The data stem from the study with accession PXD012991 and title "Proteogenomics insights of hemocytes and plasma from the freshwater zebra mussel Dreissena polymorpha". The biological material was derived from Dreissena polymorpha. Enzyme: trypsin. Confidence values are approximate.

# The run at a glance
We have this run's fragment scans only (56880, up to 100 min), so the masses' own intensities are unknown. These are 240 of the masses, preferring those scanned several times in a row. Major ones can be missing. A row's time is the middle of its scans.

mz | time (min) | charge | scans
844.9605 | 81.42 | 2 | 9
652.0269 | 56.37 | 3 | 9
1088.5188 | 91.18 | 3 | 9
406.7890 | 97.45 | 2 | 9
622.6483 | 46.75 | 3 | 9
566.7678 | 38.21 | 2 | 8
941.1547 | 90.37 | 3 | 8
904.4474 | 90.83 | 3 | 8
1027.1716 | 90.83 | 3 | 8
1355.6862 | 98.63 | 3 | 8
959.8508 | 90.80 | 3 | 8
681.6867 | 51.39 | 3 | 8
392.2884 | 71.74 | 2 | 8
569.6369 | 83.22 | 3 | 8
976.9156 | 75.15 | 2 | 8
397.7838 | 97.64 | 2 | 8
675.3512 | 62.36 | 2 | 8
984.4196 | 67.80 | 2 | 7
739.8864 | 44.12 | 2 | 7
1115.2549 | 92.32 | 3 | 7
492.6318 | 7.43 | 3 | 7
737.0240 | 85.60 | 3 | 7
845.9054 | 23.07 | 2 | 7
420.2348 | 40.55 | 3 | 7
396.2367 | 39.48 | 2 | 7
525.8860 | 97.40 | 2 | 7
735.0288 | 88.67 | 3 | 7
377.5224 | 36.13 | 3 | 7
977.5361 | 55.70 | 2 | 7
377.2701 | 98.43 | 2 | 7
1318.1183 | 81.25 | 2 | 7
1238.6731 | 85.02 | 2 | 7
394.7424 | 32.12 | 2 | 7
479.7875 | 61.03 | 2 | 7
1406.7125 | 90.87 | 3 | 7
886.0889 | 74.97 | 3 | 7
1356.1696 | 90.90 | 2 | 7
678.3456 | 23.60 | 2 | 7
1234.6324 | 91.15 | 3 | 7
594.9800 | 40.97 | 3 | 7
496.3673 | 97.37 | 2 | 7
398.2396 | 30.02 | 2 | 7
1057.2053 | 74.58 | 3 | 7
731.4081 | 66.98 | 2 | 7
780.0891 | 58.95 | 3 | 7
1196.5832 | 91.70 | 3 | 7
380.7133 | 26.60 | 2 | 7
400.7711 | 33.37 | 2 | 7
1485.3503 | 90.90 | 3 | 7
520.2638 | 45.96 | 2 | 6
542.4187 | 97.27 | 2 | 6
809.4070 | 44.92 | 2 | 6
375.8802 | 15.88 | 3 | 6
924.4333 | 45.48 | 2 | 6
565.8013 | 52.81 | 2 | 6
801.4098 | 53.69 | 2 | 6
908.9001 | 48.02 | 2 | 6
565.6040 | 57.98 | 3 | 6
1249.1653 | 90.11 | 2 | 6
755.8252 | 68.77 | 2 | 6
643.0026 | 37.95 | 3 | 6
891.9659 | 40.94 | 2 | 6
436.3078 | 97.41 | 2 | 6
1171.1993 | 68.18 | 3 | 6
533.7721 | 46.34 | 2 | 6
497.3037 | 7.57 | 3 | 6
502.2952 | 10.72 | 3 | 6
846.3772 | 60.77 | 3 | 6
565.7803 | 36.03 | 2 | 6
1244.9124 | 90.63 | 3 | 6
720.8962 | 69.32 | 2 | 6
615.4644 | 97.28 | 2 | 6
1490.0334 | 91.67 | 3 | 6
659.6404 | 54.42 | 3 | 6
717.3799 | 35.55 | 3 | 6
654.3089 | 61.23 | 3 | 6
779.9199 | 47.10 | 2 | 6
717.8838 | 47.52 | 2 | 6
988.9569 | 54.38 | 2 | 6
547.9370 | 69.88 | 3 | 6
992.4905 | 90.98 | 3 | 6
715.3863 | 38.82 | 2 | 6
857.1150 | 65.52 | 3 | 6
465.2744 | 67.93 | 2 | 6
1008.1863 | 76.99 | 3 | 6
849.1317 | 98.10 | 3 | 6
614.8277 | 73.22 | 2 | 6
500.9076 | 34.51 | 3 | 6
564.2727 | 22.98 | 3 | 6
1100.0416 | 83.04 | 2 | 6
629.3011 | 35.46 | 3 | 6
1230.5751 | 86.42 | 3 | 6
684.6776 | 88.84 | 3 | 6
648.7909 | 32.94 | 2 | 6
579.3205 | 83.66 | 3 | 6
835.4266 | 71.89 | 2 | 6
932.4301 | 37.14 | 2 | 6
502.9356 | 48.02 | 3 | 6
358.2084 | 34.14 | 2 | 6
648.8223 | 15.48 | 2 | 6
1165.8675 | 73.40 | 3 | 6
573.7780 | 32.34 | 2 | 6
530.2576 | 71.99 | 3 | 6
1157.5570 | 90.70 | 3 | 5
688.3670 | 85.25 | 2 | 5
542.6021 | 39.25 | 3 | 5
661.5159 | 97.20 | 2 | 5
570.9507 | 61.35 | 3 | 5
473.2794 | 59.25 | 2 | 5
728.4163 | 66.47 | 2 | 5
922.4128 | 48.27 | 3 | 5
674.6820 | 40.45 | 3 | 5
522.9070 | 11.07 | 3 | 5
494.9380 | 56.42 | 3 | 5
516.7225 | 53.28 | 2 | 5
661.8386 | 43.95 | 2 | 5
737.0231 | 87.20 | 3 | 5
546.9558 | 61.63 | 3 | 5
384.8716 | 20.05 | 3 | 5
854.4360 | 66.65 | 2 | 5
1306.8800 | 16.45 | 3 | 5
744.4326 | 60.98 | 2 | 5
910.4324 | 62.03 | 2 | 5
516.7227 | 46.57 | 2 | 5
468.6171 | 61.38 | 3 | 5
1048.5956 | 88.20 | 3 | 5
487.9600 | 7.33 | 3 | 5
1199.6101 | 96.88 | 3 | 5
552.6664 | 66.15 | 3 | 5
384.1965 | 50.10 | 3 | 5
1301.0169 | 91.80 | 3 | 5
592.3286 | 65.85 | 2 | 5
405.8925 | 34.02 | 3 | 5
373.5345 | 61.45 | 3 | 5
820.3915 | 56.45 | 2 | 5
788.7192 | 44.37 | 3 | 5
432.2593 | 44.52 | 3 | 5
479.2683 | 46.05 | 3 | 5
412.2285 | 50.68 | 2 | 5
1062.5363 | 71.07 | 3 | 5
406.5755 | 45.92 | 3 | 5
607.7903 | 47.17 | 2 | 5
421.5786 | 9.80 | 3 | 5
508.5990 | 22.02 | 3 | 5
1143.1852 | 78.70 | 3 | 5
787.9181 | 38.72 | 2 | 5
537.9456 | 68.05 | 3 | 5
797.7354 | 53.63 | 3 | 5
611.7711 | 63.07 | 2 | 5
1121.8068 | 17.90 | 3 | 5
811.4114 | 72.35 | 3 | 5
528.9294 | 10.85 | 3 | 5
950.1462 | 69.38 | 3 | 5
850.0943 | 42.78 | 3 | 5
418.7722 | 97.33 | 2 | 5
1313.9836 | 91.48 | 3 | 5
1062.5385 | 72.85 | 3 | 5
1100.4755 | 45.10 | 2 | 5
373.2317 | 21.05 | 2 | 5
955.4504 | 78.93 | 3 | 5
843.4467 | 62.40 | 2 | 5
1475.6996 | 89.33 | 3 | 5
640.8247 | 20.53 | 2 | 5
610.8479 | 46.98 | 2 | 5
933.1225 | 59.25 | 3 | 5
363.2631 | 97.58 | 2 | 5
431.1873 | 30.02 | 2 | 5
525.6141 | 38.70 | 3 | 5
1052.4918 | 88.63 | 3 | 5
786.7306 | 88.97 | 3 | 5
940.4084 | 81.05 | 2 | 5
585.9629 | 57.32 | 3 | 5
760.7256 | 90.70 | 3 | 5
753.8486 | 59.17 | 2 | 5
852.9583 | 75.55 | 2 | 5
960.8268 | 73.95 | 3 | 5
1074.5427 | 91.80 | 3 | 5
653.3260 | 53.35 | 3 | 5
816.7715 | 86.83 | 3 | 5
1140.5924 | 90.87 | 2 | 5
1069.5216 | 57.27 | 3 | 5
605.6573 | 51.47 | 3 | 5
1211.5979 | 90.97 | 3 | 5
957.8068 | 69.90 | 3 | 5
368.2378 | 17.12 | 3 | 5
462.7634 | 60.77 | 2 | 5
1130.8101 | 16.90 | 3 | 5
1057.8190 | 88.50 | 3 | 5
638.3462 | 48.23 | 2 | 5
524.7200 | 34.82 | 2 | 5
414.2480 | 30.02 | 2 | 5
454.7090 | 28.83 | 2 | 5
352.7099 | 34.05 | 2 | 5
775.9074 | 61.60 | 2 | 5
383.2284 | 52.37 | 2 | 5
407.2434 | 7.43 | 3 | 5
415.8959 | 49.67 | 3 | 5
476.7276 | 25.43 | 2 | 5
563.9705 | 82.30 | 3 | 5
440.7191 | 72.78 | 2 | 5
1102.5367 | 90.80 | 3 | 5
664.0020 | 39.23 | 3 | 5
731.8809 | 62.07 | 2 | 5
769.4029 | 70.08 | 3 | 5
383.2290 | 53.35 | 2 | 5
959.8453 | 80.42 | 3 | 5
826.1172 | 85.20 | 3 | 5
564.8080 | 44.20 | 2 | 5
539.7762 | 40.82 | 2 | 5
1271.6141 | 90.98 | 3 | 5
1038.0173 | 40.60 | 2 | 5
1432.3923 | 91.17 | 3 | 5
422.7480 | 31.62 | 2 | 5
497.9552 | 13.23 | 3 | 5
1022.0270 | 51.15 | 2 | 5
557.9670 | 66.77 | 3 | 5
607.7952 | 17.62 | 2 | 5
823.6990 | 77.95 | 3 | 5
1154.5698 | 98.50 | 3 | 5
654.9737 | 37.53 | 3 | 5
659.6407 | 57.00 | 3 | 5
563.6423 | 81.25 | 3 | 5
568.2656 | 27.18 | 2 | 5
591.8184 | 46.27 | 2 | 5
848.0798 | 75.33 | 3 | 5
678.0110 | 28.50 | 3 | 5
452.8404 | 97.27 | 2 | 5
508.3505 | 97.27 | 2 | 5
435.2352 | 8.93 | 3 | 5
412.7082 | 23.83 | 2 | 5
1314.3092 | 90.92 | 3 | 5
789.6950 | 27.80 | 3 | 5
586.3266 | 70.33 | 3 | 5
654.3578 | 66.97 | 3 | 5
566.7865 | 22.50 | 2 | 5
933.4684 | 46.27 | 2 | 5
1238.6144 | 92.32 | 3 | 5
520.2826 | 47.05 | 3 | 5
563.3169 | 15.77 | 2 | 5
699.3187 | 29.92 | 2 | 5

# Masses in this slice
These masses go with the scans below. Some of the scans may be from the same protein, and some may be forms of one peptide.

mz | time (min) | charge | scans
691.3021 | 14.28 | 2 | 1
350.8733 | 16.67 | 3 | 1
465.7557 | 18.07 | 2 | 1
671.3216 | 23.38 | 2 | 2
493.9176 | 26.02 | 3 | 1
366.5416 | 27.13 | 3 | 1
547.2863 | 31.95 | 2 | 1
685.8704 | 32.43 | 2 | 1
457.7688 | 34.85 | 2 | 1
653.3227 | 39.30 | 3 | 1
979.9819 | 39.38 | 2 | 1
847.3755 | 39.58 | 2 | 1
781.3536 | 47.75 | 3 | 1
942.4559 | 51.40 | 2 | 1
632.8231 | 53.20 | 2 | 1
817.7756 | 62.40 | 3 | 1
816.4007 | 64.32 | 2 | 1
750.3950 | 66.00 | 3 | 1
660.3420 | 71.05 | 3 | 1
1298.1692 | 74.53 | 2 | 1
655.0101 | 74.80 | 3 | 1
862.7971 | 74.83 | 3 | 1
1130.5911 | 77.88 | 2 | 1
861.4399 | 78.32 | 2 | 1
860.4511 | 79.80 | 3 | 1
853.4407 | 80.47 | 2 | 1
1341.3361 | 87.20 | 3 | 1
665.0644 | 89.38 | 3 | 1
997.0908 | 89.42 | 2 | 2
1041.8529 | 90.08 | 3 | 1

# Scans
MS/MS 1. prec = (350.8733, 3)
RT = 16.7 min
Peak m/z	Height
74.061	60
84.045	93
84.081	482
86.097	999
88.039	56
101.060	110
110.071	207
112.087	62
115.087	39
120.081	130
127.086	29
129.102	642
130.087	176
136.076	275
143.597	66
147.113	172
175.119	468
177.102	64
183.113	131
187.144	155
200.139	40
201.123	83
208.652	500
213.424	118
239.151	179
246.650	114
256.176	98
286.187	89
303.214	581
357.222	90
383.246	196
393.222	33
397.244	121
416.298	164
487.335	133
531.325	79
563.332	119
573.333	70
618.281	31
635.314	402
Peaks accounted for:
175.119 y1+ +R
303.214 y2+ +K
416.298 y3+ +L
208.652 y3++
531.325 y4+ +D
256.176 b2+ +VR
357.222 b3+ +T
635.314 b5+ +YD
286.187 y2-NH3+
143.597 y2-NH3++
200.139 y3-NH3++
239.151 b2-NH3+
120.081 b2-NH3++
618.281 b5-NH3+
74.061 T immonium
84.081 K-NH3 immonium
86.097 L/I immonium
88.039 D immonium
112.087 R-NH3 immonium
136.076 Y immonium
Ranking:
* VRTYDLKR | 99%
Source protein: Pyruvate carboxylase (DPMN_097245, A0A9D4LCL5)

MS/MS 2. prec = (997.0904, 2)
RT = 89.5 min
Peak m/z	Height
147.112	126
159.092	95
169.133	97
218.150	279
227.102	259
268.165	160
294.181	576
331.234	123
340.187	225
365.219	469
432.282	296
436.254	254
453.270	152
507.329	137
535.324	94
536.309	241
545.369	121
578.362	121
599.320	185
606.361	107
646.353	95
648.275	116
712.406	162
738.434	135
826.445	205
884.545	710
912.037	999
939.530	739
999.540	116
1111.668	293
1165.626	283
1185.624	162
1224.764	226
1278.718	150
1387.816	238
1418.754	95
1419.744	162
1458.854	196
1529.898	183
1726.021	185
Peaks accounted for:
147.112 y1+ +K
218.150 y2+ +A
331.234 y3+ +I
432.282 y4+ +T
545.369 y5+ +I
884.545 y8+ +PEI
1111.668 y10+ +NI
1224.764 y11+ +L
1387.816 y12+ +Y
1458.854 y13+ +A
1529.898 y14+ +A
1726.021 y16+ +PV
912.037 y17++ +P
268.165 b3+ +GLP
365.219 b4+ +P
535.324 b6+ +VA
606.361 b7+ +A
507.329 a6+
578.362 a7+
227.102 PE internal
294.181 PPV internal
340.187 IPE internal
436.254 PPVAA internal
453.270 IPEI internal
599.320 PPVAAY internal
Ranking:
* GLPPVAAYLNIPEIITIAK | 99%
Source protein: Pyruvate carboxylase (DPMN_097245, A0A9D4LCL5)

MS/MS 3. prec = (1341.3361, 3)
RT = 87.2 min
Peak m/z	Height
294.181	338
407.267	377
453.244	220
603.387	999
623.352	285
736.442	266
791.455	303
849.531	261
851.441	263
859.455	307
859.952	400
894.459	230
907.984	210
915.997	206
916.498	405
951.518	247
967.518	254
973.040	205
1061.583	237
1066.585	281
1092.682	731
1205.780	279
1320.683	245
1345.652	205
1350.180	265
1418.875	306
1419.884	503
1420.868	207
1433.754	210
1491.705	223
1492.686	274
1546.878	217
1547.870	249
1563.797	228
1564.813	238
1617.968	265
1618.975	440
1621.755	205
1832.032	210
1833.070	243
Peaks accounted for:
294.181 y2+ +FK
407.267 y3+ +I
603.387 y5+ +PV
791.455 y7+ +GM
1491.705 y12+
967.518 b10+
1066.585 b11+ +V
851.441 b9-NH3+
Ranking:
* QAAIEAGVQVVPGTPGPVESAQQALEFC[+57.0215]ETYGMPVIFK via the M+3 peak | 45%
* QAAIEAGVQVVPGTPGPVESAQQ[+0.9840]ALEFC[+57.0215]ETYGMPVIFK via the M+2 peak | 10%
* QAAIEAGVQVVPGTPGPVESAQ[+0.9840]QALEFC[+57.0215]ETYGMPVIFK via the M+2 peak | 5%
Either deamidation, or the instrument picked a heavier isotope.
Source protein: Pyruvate carboxylase (DPMN_097245, A0A9D4LCL5), if the peptide is right

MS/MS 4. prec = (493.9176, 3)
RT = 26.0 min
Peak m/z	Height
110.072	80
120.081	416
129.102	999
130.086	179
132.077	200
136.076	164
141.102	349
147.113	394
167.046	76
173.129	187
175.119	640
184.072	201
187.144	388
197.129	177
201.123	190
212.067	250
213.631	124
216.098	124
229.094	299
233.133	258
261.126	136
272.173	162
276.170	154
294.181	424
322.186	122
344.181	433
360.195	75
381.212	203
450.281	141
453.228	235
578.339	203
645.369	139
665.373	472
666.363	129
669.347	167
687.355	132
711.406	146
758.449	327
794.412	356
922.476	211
Peaks accounted for:
175.119 y1+ +R
450.281 y3+ +FK
578.339 y5+ +GA
665.373 y6+ +S
794.412 y7+ +E
922.476 y8+ +Q
229.094 b2+ +NN
453.228 y8-NH3++
212.067 b2-NH3+
216.098 SGA internal
120.081 F immonium
Ranking:
* NNITNQESGAFKR via the M+1 peak | 99%
Source protein: Ubiquitin carboxyl-terminal hydrolase 39 (DPMN_026451, A0A9D4REB1)

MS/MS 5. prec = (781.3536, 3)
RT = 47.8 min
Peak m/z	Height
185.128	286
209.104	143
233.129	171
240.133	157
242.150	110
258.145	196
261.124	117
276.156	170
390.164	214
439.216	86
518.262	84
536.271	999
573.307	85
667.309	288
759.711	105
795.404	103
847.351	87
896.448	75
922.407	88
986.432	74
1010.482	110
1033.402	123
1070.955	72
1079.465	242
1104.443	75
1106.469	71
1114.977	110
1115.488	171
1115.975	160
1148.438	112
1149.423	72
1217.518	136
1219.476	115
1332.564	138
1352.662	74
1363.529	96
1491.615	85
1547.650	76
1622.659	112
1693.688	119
Peaks accounted for:
276.156 y2+ +EK
439.216 y3+ +Y
536.271 y4+ +P
667.309 y5+ +M
795.404 y6+ +K
1010.482 y8+ +SQ
986.432 y15++
1079.465 y17++ +GE
1114.977 y18++ +A
185.128 b2+ +LA
242.150 b3+ +G
1217.518 b10+
1332.564 b11+ +D
1547.650 b13+ +SQ
258.145 y2-H2O+
518.262 y4-H2O+
1070.955 y17-NH3++
1106.469 y18-NH3++
233.129 PY-CO internal
261.124 PY internal
390.164 PYE internal
1115.488 y18++ iso1
Ranking:
* LAGEEWREMDDSQKMPYEK | 99%
Source protein: HMG box domain-containing protein (DPMN_122294, A0A9D4JQ96)

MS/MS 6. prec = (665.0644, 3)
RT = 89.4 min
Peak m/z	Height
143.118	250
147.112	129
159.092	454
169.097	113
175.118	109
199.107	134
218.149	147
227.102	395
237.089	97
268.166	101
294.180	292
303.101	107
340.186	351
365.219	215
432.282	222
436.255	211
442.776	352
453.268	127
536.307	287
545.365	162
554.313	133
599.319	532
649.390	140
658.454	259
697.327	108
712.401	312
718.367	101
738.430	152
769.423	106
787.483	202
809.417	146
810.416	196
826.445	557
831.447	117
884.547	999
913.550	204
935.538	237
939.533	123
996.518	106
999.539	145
Same neutral mass as scan 2, in a different charge state and at about the same time. The peaks in common include that scan's b3+, b4+, y1+, y2+, y4+, y5+ and y8+.
Peaks accounted for:
147.112 y1+ +K
218.149 y2+ +A
432.282 y4+ +TI
545.365 y5+ +I
658.454 y6+ +I
787.483 y7+ +E
884.547 y8+ +P
442.776 y8++
268.166 b3+ +GLP
365.219 b4+ +P
769.423 b8+
143.118 a2+
294.180 PPV internal
340.186 IPE internal
436.255 PPVAA internal
453.268 IPEI internal
599.319 PPVAAY internal
Ranking:
* GLPPVAAYLNIPEIITIAK | 99%
Source protein: Pyruvate carboxylase (DPMN_097245, A0A9D4LCL5)
Probably mixed in: IPQGDWIWPAIWM[+15.9949]LPR, 3+, precursor 665.68. Ions: y1+ 175.118, b6+ 697.327, y5+ 718.367, b7+ 810.416, y8+ 999.539

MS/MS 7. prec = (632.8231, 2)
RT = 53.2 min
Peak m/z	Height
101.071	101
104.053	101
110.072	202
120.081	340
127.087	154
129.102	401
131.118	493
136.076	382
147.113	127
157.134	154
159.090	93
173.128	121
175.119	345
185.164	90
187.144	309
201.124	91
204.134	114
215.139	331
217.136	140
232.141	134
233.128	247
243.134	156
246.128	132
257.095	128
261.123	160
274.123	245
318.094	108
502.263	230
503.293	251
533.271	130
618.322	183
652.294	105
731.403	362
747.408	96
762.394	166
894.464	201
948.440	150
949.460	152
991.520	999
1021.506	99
Peaks accounted for:
175.119 y1+ +R
503.293 y4+ +TIN
618.322 y5+ +D
731.403 y6+ +L
894.464 y7+ +Y
991.520 y8+ +P
274.123 b2+ +IC[+57.0215]
246.128 a2+
136.076 Y immonium
Ranking:
* IC[+57.0215]PYLDTINR | 99%
Source protein: Ubiquitin carboxyl-terminal hydrolase 39 (DPMN_026451, A0A9D4REB1)

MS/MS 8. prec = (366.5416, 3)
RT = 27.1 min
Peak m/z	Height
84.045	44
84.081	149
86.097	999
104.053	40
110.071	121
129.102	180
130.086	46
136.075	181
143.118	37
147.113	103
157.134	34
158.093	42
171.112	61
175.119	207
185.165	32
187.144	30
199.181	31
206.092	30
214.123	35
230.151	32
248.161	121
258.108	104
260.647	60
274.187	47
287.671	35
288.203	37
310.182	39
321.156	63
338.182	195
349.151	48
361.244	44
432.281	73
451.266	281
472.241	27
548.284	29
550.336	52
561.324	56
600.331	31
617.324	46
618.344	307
Peaks accounted for:
175.119 y1+ +R
338.182 y2+ +Y
451.266 y3+ +I
550.336 y4+ +V
548.284 b5+
158.093 y1-NH3+
321.156 y2-NH3+
349.151 QGY internal
84.045 Q-NH3 immonium
84.081 K-NH3 immonium
86.097 L/I immonium
136.075 Y immonium
Ranking:
* AKQGYVIYR | 85%
Source protein: Ribosomal protein L15 (DPMN_010003, A0A9D4S0M6)

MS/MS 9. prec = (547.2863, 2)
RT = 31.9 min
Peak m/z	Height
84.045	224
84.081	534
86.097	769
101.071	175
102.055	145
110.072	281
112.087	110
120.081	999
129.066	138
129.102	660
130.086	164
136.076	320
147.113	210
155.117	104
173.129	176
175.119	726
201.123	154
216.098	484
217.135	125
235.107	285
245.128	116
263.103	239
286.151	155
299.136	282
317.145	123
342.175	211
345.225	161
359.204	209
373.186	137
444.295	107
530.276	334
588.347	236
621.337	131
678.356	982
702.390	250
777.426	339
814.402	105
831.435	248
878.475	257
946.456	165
Peaks accounted for:
175.119 y1+ +R
359.204 y3+ +PS
621.337 y5+ +YV
678.356 y6+ +G
777.426 y7+ +V
878.475 y8+ +T
216.098 b2+ +TN
317.145 b3+ +T
342.175 y3-NH3+
299.136 b3-H2O+
814.402 b8-H2O+
112.087 R-NH3 immonium
136.076 Y immonium
Ranking:
* TNTVGYVPSR | 99%
Source protein: SH3 domain-containing protein (DPMN_120840, A0A9D4GSD2)
Probably mixed in: FDENGSVVAR, 2+, precursor 547.27. Ions: b2+ 263.103, y3+ 345.225, y4+ 444.295, y6+ 588.347, y7+ 702.390, y8+ 831.435, y9+ 946.456

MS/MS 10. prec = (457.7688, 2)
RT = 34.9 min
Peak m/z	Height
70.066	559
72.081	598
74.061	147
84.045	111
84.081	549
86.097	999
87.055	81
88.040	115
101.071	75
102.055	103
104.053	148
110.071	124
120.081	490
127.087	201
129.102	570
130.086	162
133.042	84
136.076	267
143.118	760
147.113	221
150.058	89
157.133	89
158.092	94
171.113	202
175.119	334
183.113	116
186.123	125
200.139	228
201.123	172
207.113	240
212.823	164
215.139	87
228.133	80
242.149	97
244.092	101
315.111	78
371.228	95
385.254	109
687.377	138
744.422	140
Peaks accounted for:
147.113 y1+ +K
744.422 y7+
171.113 b2+ +GI
242.149 b3+ +A
129.102 y1-H2O+
130.086 y1-NH3+
143.118 a2+
72.081 V immonium
84.045 E-H2O immonium
84.081 K-NH3 immonium
86.097 L/I immonium
87.055 N immonium
102.055 E immonium
Ranking:
* GIANVEAIK | 30%
Source protein: Uncharacterized protein (DPMN_045108, A0A9D4HZC4), if the peptide is right

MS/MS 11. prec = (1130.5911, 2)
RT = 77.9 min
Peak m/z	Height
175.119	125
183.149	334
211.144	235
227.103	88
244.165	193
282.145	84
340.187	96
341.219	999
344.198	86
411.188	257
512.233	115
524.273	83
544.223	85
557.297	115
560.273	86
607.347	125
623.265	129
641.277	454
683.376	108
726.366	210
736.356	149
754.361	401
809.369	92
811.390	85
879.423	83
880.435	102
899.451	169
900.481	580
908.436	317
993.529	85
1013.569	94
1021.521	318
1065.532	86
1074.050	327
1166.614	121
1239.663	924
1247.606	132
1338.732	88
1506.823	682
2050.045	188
Peaks accounted for:
244.165 y2+ +PK
341.219 y3+ +P
557.297 y5+ +SE
900.481 y8+ +PFV
1013.569 y9+ +I
1239.663 y11+ +PE
1338.732 y12+ +V
1506.823 y14+ +PA
2050.045 y19+
1074.050 y20++ +P
211.144 b2+ +LP
524.273 b5+ +PSE
754.361 b7+ +TE
1021.521 b10+ +PAV
1247.606 b12+ +PE
1065.532 y20-NH3++
736.356 b7-H2O+
183.149 a2+
726.366 a7+
993.529 a10+
227.103 EP internal
282.145 PPS internal
340.187 PEI internal
344.198 PFV internal
411.188 PPSE internal
512.233 PPSET internal
544.223 PSETE internal
560.273 PFVSE internal
607.347 PAVPEI internal
641.277 PPSETE internal
683.376 PEIPFV internal
Ranking:
* LPPSETEPAVPEIPFVSEPPK | 99%
Source protein: Pyruvate carboxylase (DPMN_097245, A0A9D4LCL5)

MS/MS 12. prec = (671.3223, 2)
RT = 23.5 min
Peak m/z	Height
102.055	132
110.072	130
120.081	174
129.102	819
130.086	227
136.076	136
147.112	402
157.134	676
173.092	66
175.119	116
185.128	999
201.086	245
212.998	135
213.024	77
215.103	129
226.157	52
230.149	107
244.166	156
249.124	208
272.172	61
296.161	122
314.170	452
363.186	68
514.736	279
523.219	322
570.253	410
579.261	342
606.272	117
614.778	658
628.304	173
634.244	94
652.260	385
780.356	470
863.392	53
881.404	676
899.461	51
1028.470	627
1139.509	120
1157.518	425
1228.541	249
Peaks accounted for:
147.112 y1+ +K
363.186 y3+ +SE
523.219 y4+ +C[+57.0215]
652.260 y5+ +E
780.356 y6+ +K
881.404 y7+ +T
1028.470 y8+ +F
514.736 y8++
1157.518 y9+ +E
579.261 y9++
1228.541 y10+ +A
614.778 y10++
185.128 b2+ +IA
314.170 b3+ +E
129.102 y1-H2O+
130.086 y1-NH3+
634.244 y5-H2O+
863.392 y7-H2O+
1139.509 y9-H2O+
570.253 y9-H2O++
606.272 y10-NH3++
296.161 b3-H2O+
157.134 a2+
173.092 AE-CO internal
201.086 AE internal
230.149 TK internal
249.124 FT internal
102.055 E immonium
120.081 F immonium
Ranking:
* IAEFTKEC[+57.0215]SEK | 99%
Source protein: HMG box domain-containing protein (DPMN_122294, A0A9D4JQ96)

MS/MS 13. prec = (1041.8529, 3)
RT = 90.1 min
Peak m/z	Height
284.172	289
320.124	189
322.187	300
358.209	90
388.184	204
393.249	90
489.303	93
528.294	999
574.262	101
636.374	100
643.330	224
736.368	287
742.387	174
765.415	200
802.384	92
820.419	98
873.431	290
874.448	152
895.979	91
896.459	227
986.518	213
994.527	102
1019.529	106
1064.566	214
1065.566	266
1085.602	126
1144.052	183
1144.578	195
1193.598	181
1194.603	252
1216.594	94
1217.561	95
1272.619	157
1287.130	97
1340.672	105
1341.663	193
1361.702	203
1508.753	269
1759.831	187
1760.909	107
Peaks accounted for:
284.172 y2+ +HK
528.294 y4+ +PF
643.330 y5+ +D
742.387 y6+ +V
873.431 y7+ +M
986.518 y8+ +I
1085.602 y9+ +V
1361.702 y11+ +FE
1508.753 y12+ +F
1144.052 y19++
1193.598 y20++ +V
736.368 b6+
Ranking:
* VLSSYWVAEDATYKFFEVIMVDPFHK via the M+2 peak | 90%
Source protein: Ribosomal protein L15 (DPMN_010003, A0A9D4S0M6)

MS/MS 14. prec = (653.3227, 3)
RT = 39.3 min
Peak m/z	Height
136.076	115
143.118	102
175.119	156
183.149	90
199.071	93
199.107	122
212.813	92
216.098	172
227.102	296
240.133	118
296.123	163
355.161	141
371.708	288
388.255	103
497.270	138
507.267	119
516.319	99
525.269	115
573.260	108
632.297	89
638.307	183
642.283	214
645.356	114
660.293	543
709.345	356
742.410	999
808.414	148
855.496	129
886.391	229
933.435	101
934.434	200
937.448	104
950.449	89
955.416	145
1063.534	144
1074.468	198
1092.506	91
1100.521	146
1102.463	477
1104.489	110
Peaks accounted for:
175.119 y1+ +R
507.267 y4+ +ANF
638.307 y5+ +M
709.345 y6+ +A
808.414 y7+ +V
937.448 y8+ +E
1100.521 y9+ +Y
216.098 b2+ +SQ
199.071 b2-NH3+
136.076 Y immonium
Ranking:
* SQEEQKKYEVAMANFR | 99%
Source protein: HMG box domain-containing protein (DPMN_122294, A0A9D4JQ96)

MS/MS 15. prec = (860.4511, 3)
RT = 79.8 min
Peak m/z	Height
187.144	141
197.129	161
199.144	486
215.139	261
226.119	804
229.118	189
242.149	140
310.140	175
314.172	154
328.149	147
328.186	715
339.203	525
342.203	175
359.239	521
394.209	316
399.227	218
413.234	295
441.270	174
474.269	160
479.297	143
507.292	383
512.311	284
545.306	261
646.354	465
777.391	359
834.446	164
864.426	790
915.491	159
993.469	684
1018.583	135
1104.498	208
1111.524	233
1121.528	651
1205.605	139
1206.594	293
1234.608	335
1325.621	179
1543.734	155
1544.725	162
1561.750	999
Peaks accounted for:
359.239 y3+ +AIR
474.269 y4+ +D
545.306 y5+ +A
646.354 y6+ +T
777.391 y7+ +M
864.426 y8+ +S
993.469 y9+ +E
1121.528 y10+ +Q
1234.608 y11+ +I
1561.750 y14+ +PTE
199.144 b2+ +VV
328.186 b3+ +E
441.270 b4+ +I
512.311 b5+ +A
1018.583 b10+
1104.498 y10-NH3+
1543.734 y14-H2O+
1544.725 y14-NH3+
226.119 PQ internal
229.118 VE internal
242.149 QL internal
310.140 PTE-H2O internal
314.172 EIA internal
328.149 PTE internal
339.203 PQL internal
342.203 VEI internal
394.209 PAPQ internal
507.292 PAPQL internal
Ranking:
* VVEIAPAPQLPTEIQESMTADAIR | 99%
Source protein: Pyruvate carboxylase (DPMN_097245, A0A9D4LCL5)

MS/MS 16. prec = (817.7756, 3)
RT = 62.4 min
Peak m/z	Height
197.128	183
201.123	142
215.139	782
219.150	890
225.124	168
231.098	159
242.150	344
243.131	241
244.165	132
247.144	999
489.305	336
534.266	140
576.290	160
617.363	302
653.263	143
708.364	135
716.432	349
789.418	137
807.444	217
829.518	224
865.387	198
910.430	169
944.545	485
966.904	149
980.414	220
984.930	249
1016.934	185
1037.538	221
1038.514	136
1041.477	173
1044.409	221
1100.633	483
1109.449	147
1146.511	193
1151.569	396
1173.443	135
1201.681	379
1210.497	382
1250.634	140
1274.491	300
Peaks accounted for:
489.305 y4+
617.363 y5+ +Q
716.432 y6+ +V
829.518 y7+ +L
944.545 y8+ +D
1100.633 y10+ +GV
1201.681 y11+ +T
242.150 b2+ +LQ
708.364 b6+
807.444 b7+ +V
1037.538 b9+ +TE
1151.569 b10+ +N
576.290 b10++
1250.634 b11+ +V
225.124 b2-NH3+
789.418 b7-H2O+
201.123 TV internal
231.098 TE internal
Ranking:
* LQVEHTVTENVTGVDLVQTQIK | 99%
Source protein: Pyruvate carboxylase (DPMN_097245, A0A9D4LCL5)

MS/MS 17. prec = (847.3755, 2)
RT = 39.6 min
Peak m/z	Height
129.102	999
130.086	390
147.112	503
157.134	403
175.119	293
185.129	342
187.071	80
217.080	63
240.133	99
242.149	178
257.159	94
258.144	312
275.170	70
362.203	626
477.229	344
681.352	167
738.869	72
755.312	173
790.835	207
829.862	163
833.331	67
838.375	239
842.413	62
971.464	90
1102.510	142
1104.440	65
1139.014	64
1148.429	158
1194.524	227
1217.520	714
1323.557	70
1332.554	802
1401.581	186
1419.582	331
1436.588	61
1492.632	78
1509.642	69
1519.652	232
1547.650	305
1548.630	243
Against scan 5, this peptide measures about 648.30 Da lighter. Recurring here: that scan's b2+, b3+, b10+, b11+ and b13+. Moved by the same mass, divided by the ion's charge: scan 5's y17++ to 755.312 (y12++ here), y18++ to 790.835 (y13++ here).
Peaks accounted for:
147.112 y1+ +K
275.170 y2+ +Q
362.203 y3+ +S
477.229 y4+ +D
1194.524 y9+
1323.557 y10+ +E
1509.642 y12+ +GE
755.312 y12++
790.835 y13++ +A
185.129 b2+ +LA
242.149 b3+ +G
842.413 b7+
971.464 b8+ +E
1102.510 b9+ +M
1217.520 b10+ +D
1332.554 b11+ +D
1419.582 b12+ +S
1547.650 b13+ +Q
129.102 y1-H2O+
130.086 y1-NH3+
257.159 y2-H2O+
258.144 y2-NH3+
1401.581 b12-H2O+
157.134 a2+
1519.652 a13+
838.375 parent-H2O++
187.071 GE internal
Ranking:
* LAGEEWREMDDSQK | 99%
Source protein: HMG box domain-containing protein (DPMN_122294, A0A9D4JQ96)

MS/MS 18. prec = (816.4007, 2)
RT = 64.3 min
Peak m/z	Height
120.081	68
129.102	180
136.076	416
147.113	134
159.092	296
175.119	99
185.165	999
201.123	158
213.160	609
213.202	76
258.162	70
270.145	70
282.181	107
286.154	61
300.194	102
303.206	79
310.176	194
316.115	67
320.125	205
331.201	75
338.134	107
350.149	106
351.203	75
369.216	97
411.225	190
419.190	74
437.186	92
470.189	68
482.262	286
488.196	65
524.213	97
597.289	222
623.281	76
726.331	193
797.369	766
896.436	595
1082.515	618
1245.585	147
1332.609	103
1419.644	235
Peaks accounted for:
147.113 y1+ +K
310.176 y2+ +Y
411.225 y3+ +T
482.262 y4+ +A
597.289 y5+ +D
726.331 y6+ +E
797.369 y7+ +A
896.436 y8+ +V
1082.515 y9+ +W
1245.585 y10+ +Y
1332.609 y11+ +S
1419.644 y12+ +S
213.160 b2+ +VL
300.194 b3+ +S
129.102 y1-H2O+
282.181 b3-H2O+
369.216 b4-H2O+
185.165 a2+
201.123 LS internal
258.162 WV-CO internal
286.154 WV internal
316.115 AED internal
320.125 SSY-H2O internal
338.134 SSY internal
350.149 YW internal
437.186 SYW internal
524.213 SSYW internal
136.076 Y immonium
159.092 W immonium
Ranking:
* VLSSYWVAEDATYK | 99%
Source protein: Ribosomal protein L15 (DPMN_010003, A0A9D4S0M6)

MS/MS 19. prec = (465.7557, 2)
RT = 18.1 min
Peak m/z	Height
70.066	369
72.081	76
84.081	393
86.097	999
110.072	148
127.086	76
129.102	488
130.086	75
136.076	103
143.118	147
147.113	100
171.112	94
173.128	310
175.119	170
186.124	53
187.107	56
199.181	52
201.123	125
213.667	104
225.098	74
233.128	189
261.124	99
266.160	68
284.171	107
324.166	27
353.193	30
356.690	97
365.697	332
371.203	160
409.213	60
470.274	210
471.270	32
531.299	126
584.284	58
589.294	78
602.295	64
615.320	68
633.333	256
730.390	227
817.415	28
Peaks accounted for:
147.113 y1+ +K
284.171 y2+ +H
371.203 y3+ +S
470.274 y4+ +V
633.333 y5+ +Y
730.390 y6+ +P
365.697 y6++
817.415 y7+ +S
409.213 y7++
201.123 b2+ +IS
129.102 y1-H2O+
130.086 y1-NH3+
266.160 y2-H2O+
353.193 y3-H2O+
615.320 y5-H2O+
356.690 y6-H2O++
173.128 a2+
187.107 VS internal
225.098 SH internal
233.128 PY-CO internal
261.124 PY internal
324.166 VSH internal
584.284 PYVSH internal
70.066 P immonium
72.081 V immonium
84.081 K-NH3 immonium
86.097 L/I immonium
110.072 H immonium
136.076 Y immonium
Ranking:
* ISPYVSHK | 99%
Source protein: Pyruvate carboxylase (DPMN_097245, A0A9D4LCL5)

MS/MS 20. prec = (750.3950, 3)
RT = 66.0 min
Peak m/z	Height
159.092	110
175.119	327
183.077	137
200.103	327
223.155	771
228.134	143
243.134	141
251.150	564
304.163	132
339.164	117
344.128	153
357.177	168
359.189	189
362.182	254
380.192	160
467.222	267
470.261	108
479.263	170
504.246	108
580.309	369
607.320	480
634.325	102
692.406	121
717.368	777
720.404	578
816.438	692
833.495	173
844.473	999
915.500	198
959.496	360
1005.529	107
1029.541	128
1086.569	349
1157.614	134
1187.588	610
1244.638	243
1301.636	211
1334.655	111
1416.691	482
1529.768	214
Peaks accounted for:
175.119 y1+ +R
304.163 y2+ +E
467.222 y3+ +Y
580.309 y4+ +L
717.368 y5+ +H
359.189 y5++
816.438 y6+ +V
915.500 y7+ +V
1029.541 y8+ +N
1086.569 y9+ +G
1157.614 y10+ +A
1244.638 y11+ +S
1416.691 y13+ +GD
1529.768 y14+ +L
251.150 b2+ +HI
380.192 b3+ +E
479.263 b4+ +V
607.320 b5+ +Q
720.404 b6+ +I
833.495 b7+ +L
1005.529 b9+ +GD
1334.655 b13+
362.182 b3-H2O+
223.155 a2+
692.406 a6+
228.134 VQ internal
243.134 IE internal
339.164 EVQ-H2O internal
357.177 EVQ internal
470.261 IEVQ internal
Ranking:
* HIEVQILGDSAGNVVHLYER | 99%
Source protein: Pyruvate carboxylase (DPMN_097245, A0A9D4LCL5)

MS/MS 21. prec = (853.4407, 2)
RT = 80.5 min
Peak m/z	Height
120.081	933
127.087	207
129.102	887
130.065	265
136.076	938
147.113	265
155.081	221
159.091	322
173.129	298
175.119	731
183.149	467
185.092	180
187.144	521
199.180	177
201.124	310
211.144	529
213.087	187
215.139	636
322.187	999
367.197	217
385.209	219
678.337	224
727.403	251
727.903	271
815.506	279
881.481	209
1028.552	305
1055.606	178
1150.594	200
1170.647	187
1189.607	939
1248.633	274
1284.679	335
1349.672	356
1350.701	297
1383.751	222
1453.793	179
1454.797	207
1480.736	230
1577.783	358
Peaks accounted for:
175.119 y1+ +R
322.187 y2+ +F
881.481 y7+
1028.552 y8+ +F
1248.633 y10+ +GY
1349.672 y11+ +T
1480.736 y12+ +M
1577.783 y13+ +P
678.337 b6+
120.081 F immonium
136.076 Y immonium
Ranking:
* KPMTGYFLFLADFR | 99%
Source protein: HMG box domain-containing protein (DPMN_122294, A0A9D4JQ96)

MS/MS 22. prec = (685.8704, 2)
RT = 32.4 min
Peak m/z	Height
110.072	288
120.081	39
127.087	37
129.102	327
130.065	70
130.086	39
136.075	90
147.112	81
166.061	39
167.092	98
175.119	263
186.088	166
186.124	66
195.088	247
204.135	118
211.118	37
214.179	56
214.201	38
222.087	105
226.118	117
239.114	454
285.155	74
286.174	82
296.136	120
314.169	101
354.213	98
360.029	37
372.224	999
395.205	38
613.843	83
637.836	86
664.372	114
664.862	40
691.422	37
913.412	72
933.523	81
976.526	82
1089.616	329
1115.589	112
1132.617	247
Peaks accounted for: none made
Ranking: no reliable match

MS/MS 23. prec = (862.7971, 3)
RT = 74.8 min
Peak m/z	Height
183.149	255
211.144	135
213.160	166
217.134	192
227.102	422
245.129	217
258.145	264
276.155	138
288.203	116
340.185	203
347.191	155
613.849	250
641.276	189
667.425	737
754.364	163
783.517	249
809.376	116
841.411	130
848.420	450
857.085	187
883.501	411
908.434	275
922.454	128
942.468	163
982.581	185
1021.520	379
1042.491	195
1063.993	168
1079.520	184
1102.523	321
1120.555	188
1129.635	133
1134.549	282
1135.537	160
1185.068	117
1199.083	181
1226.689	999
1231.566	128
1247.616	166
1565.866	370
Relative to scan 11, the neutral mass is about 326.20 Da heavier. The peaks in common include scan 11's b2+, b7+, b10+ and b12+. Shifted by that mass: that scan's y3+ to 667.425 (y6+ here), y5+ to 883.501 (y8+ here), y8+ to 1226.689 (y11+ here), y11+ to 1565.866 (y14+ here).
Peaks accounted for:
288.203 y2+ +LR
667.425 y6+
883.501 y8+ +SE
1129.635 y10+ +FV
1226.689 y11+ +P
613.849 y11++
1565.866 y14+ +PEI
211.144 b2+ +LP
754.364 b7+
922.454 b9+ +PA
1021.520 b10+ +V
1247.616 b12+ +PE
183.149 a2+
217.134 PF-CO internal
227.102 EP internal
245.129 PF internal
340.185 PEI internal
641.276 PPSETE internal
Ranking:
* LPPSETEPAVPEIPFVSEPPKGLR | 90%
Source protein: Pyruvate carboxylase (DPMN_097245, A0A9D4LCL5)

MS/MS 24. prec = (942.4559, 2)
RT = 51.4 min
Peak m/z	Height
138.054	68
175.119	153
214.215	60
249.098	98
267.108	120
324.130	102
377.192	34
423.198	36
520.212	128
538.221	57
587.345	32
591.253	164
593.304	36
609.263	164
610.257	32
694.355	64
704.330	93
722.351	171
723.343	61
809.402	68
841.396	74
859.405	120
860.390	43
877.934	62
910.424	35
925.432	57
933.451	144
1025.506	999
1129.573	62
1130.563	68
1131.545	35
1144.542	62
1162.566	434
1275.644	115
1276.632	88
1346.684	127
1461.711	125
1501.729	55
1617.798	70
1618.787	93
Peaks accounted for:
175.119 y1+ +R
1025.506 y9+
1162.566 y10+ +H
1275.644 y11+ +I
1346.684 y12+ +A
1461.711 y13+ +D
1617.798 y15+ +GV
809.402 y15++
877.934 y16++ +H
267.108 b2+ +EH
324.130 b3+ +G
423.198 b4+ +V
538.221 b5+ +D
609.263 b6+ +A
722.351 b7+ +I
859.405 b8+ +H
1144.542 y10-H2O+
249.098 b2-H2O+
520.212 b5-H2O+
591.253 b6-H2O+
704.330 b7-H2O+
841.396 b8-H2O+
694.355 a7+
933.451 parent-H2O++
Ranking:
* EHGVDAIHPGYGFLSER | 99%
Source protein: Pyruvate carboxylase (DPMN_097245, A0A9D4LCL5)

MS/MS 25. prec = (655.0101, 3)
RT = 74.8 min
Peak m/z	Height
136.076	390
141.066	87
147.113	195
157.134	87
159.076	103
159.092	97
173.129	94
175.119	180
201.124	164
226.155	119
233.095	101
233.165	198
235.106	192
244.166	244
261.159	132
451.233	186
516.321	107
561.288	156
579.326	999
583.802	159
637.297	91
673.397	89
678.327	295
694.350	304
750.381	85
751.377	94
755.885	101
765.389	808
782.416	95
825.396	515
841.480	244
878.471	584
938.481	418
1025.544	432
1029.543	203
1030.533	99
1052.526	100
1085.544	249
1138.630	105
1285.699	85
Compared with scan 21, the neutral mass is about 257.14 Da heavier. The peaks in common include scan 21's b6+. Shifted by that mass: scan 21's y2+ to 579.326 (y4+ here), y7+ to 1138.630 (y9+ here), y8+ to 1285.699 (y10+ here).
Peaks accounted for:
147.113 y1+ +K
579.326 y4+ +FRE
694.350 y5+ +D
765.389 y6+ +A
878.471 y7+ +L
1025.544 y8+ +F
1138.630 y9+ +L
1285.699 y10+ +F
226.155 b2+ +KP
678.327 b6+
825.396 b7+ +F
938.481 b8+ +L
1085.544 b9+ +F
141.066 TG-H2O internal
159.076 TG internal
233.095 MT internal
233.165 FL-CO internal
261.159 FL internal
136.076 Y immonium
Ranking:
* KPMTGYFLFLADFREK | 99%
Source protein: HMG box domain-containing protein (DPMN_122294, A0A9D4JQ96)

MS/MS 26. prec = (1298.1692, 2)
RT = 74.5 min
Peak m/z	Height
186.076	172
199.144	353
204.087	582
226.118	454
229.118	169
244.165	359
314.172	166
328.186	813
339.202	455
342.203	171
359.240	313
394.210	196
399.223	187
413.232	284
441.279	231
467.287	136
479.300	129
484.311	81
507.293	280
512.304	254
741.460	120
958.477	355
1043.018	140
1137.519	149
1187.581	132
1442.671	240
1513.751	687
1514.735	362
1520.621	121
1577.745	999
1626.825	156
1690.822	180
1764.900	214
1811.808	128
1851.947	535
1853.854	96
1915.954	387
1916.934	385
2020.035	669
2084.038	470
Against scan 15, the neutral mass is about 15.99 Da heavier. Recurring here: scan 15's b2+, b3+, b5+ and y3+. Moved by the same mass: that scan's y10+ to 1137.519, y14+ to 1577.745.
Peaks accounted for:
359.240 y3+ +AIR
1137.519 y10+
1577.745 y14+
1690.822 y15+ +L
1915.954 y17+ +PQ
958.477 y17++
2084.038 y19+ +PA
199.144 b2+ +VV
328.186 b3+ +E
512.304 b5+ +IA
1513.751 y14-CH4SO+
1626.825 y15-CH4SO+
1851.947 y17-CH4SO+
2020.035 y19-CH4SO+
484.311 a5+
314.172 EIA internal
339.202 PQL internal
342.203 VEI internal
394.210 PAPQ internal
507.293 PAPQL internal
Ranking:
* VVEIAPAPQLPTEIQESM[+15.9949]TADAIR | 90%
Source protein: Pyruvate carboxylase (DPMN_097245, A0A9D4LCL5)

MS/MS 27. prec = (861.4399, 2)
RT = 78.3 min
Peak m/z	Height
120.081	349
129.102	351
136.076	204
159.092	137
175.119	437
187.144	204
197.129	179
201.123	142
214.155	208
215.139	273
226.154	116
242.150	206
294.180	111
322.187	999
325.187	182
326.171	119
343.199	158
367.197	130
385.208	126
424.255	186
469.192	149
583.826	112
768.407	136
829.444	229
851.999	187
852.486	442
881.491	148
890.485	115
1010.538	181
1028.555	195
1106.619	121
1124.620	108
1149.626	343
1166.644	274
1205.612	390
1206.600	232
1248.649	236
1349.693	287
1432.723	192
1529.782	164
Against scan 21, the neutral mass is about 16.00 Da heavier. The peaks in common include that scan's y1+, y2+, y7+, y8+, y10+ and y11+.
Peaks accounted for:
175.119 y1+ +R
322.187 y2+ +F
768.407 y6+
881.491 y7+ +L
1028.555 y8+ +F
1248.649 y10+ +GY
1349.693 y11+ +T
226.154 b2+ +KP
1010.538 y8-H2O+
1432.723 y12-CH4SO+
1529.782 y13-CH4SO+
829.444 parent-CH4SO++
120.081 F immonium
136.076 Y immonium
Ranking:
* KPM[+15.9949]TGYFLFLADFR | 99%
Source protein: HMG box domain-containing protein (DPMN_122294, A0A9D4JQ96)

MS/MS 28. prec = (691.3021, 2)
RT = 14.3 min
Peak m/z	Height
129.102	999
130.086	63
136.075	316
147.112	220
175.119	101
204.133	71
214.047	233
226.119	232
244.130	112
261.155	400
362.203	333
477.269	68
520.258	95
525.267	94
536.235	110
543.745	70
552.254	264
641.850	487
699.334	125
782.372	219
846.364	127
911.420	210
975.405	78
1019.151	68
Peaks accounted for:
147.112 y1+ +K
204.133 y2+ +G
261.155 y3+ +G
362.203 y4+ +T
525.267 y5+ +Y
699.334 y7+ +SS
846.364 y8+ +M[+15.9949]
975.405 y9+ +E
552.254 y10++ +K
536.235 b4+
129.102 y1-H2O+
130.086 y1-NH3+
244.130 y3-NH3+
520.258 y10-CH4SO++
543.745 y10-NH3++
136.075 Y immonium
Ranking:
* YDKEM[+15.9949]SSYTGGK | 99%
Source protein: HMG box domain-containing protein (DPMN_122294, A0A9D4JQ96)

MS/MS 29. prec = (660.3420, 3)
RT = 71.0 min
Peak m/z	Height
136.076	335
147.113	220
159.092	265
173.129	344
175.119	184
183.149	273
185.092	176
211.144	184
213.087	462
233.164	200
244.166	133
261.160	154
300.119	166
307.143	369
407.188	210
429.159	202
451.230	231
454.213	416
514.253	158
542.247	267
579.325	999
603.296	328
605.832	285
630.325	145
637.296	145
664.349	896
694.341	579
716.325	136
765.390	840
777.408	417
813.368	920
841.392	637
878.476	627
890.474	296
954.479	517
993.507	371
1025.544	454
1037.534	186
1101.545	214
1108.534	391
Against scan 25, the neutral mass is about 16.00 Da heavier. Recurring here: scan 25's y1+, y4+, y6+, y7+ and y8+. Moved by the same mass: scan 25's b7+ to 841.392, b8+ to 954.479, b9+ to 1101.545.
Peaks accounted for:
147.113 y1+ +K
579.325 y4+ +FRE
765.390 y6+ +AD
878.476 y7+ +L
1025.544 y8+ +F
841.392 b7+
954.479 b8+ +L
1101.545 b9+ +F
630.325 b6-CH4SO+
890.474 b8-CH4SO+
136.076 Y immonium
Ranking:
* KPM[+15.9949]TGYFLFLADFREK | 90%
Source protein: HMG box domain-containing protein (DPMN_122294, A0A9D4JQ96)

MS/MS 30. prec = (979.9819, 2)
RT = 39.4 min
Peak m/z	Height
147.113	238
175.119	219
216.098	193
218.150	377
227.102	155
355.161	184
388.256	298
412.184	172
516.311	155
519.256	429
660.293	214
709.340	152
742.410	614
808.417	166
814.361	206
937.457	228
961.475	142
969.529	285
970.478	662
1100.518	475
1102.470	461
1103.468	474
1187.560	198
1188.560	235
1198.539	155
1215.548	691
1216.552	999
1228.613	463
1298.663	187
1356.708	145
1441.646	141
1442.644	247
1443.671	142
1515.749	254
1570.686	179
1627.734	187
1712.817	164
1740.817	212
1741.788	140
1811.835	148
Peaks accounted for:
175.119 y1+ +R
709.340 y6+
808.417 y7+ +V
937.457 y8+ +E
1100.518 y9+ +Y
1228.613 y10+ +K
1356.708 y11+ +K
216.098 b2+ +SQ
970.478 parent-H2O++
Ranking:
* SQEEQKKYEVAMANFR via the M+1 peak | 99%
Source protein: HMG box domain-containing protein (DPMN_122294, A0A9D4JQ96)

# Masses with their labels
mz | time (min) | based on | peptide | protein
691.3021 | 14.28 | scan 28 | YDKEM[+15.9949]SSYTGGK | HMG box domain-containing protein (A0A9D4JQ96)
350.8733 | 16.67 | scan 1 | VRTYDLKR | Pyruvate carboxylase (A0A9D4LCL5)
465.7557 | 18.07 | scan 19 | ISPYVSHK | Pyruvate carboxylase (A0A9D4LCL5)
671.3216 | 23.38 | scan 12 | IAEFTKEC[+57.0215]SEK | HMG box domain-containing protein (A0A9D4JQ96)
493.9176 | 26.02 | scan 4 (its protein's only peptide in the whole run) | NNITNQESGAFKR via the M+1 peak | Ubiquitin carboxyl-terminal hydrolase 39 (A0A9D4REB1) (rests on one peptide)
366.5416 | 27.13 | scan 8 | AKQGYVIYR | Ribosomal protein L15 (A0A9D4S0M6)
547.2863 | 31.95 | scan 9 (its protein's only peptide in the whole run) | TNTVGYVPSR | SH3 domain-containing protein (A0A9D4GSD2) (rests on one peptide)
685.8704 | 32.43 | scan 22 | not assigned | -
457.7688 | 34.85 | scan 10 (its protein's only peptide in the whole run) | GIANVEAIK (only a guess) | Uncharacterized protein (A0A9D4HZC4), if the peptide is right (rests on one peptide)
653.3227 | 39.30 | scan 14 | SQEEQKKYEVAMANFR | HMG box domain-containing protein (A0A9D4JQ96)
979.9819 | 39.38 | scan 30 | SQEEQKKYEVAMANFR via the M+1 peak | HMG box domain-containing protein (A0A9D4JQ96)
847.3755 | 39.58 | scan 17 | LAGEEWREMDDSQK | HMG box domain-containing protein (A0A9D4JQ96)
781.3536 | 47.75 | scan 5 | LAGEEWREMDDSQKMPYEK | HMG box domain-containing protein (A0A9D4JQ96)
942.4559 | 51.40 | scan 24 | EHGVDAIHPGYGFLSER | Pyruvate carboxylase (A0A9D4LCL5)
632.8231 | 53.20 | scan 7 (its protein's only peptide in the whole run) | IC[+57.0215]PYLDTINR | Ubiquitin carboxyl-terminal hydrolase 39 (A0A9D4REB1) (rests on one peptide)
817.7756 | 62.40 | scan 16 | LQVEHTVTENVTGVDLVQTQIK | Pyruvate carboxylase (A0A9D4LCL5)
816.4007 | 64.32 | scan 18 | VLSSYWVAEDATYK | Ribosomal protein L15 (A0A9D4S0M6)
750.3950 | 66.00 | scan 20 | HIEVQILGDSAGNVVHLYER | Pyruvate carboxylase (A0A9D4LCL5)
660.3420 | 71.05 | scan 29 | KPM[+15.9949]TGYFLFLADFREK | HMG box domain-containing protein (A0A9D4JQ96)
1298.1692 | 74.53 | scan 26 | VVEIAPAPQLPTEIQESM[+15.9949]TADAIR | Pyruvate carboxylase (A0A9D4LCL5)
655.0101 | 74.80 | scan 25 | KPMTGYFLFLADFREK | HMG box domain-containing protein (A0A9D4JQ96)
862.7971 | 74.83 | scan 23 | LPPSETEPAVPEIPFVSEPPKGLR | Pyruvate carboxylase (A0A9D4LCL5)
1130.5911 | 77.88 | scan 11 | LPPSETEPAVPEIPFVSEPPK | Pyruvate carboxylase (A0A9D4LCL5)
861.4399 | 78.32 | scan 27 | KPM[+15.9949]TGYFLFLADFR | HMG box domain-containing protein (A0A9D4JQ96)
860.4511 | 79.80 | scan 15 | VVEIAPAPQLPTEIQESMTADAIR | Pyruvate carboxylase (A0A9D4LCL5)
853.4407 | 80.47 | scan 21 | KPMTGYFLFLADFR | HMG box domain-containing protein (A0A9D4JQ96)
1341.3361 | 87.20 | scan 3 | QAAIEAGVQVVPGTPGPVESAQQALEFC[+57.0215]ETYGMPVIFK via the M+3 peak (only a guess) | Pyruvate carboxylase (A0A9D4LCL5), if the peptide is right
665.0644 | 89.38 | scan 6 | GLPPVAAYLNIPEIITIAK | Pyruvate carboxylase (A0A9D4LCL5)
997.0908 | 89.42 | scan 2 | GLPPVAAYLNIPEIITIAK | Pyruvate carboxylase (A0A9D4LCL5)
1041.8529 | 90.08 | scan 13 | VLSSYWVAEDATYKFFEVIMVDPFHK via the M+2 peak | Ribosomal protein L15 (A0A9D4S0M6)

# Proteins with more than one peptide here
- Scans 1, 2, 6, 11, 15, 16, 19, 20, 23, 24 and 26: 9 peptides of Pyruvate carboxylase (DPMN_097245, A0A9D4LCL5). These scans cover residues 108-143, 263-282, 293-316, 348-369, 539-562 and 602-617 of its 761 residues. Scan 3 may belong here too.
- Scans 4 and 7: 2 peptides of Ubiquitin carboxyl-terminal hydrolase 39 (DPMN_026451, A0A9D4REB1). These scans cover residues 11-23 and 106-115 of its 617 residues.
- Scans 5, 12, 14, 17, 21, 25, 27, 28, 29 and 30: 7 peptides of HMG box domain-containing protein (DPMN_122294, A0A9D4JQ96). These scans cover residues 49-59, 82-93, 105-120, 134-152 and 154-169 of its 198 residues.
- Scans 8, 13 and 18: 3 peptides of Ribosomal protein L15 (DPMN_010003, A0A9D4S0M6). These scans cover residues 55-63 and 115-140 of its 204 residues.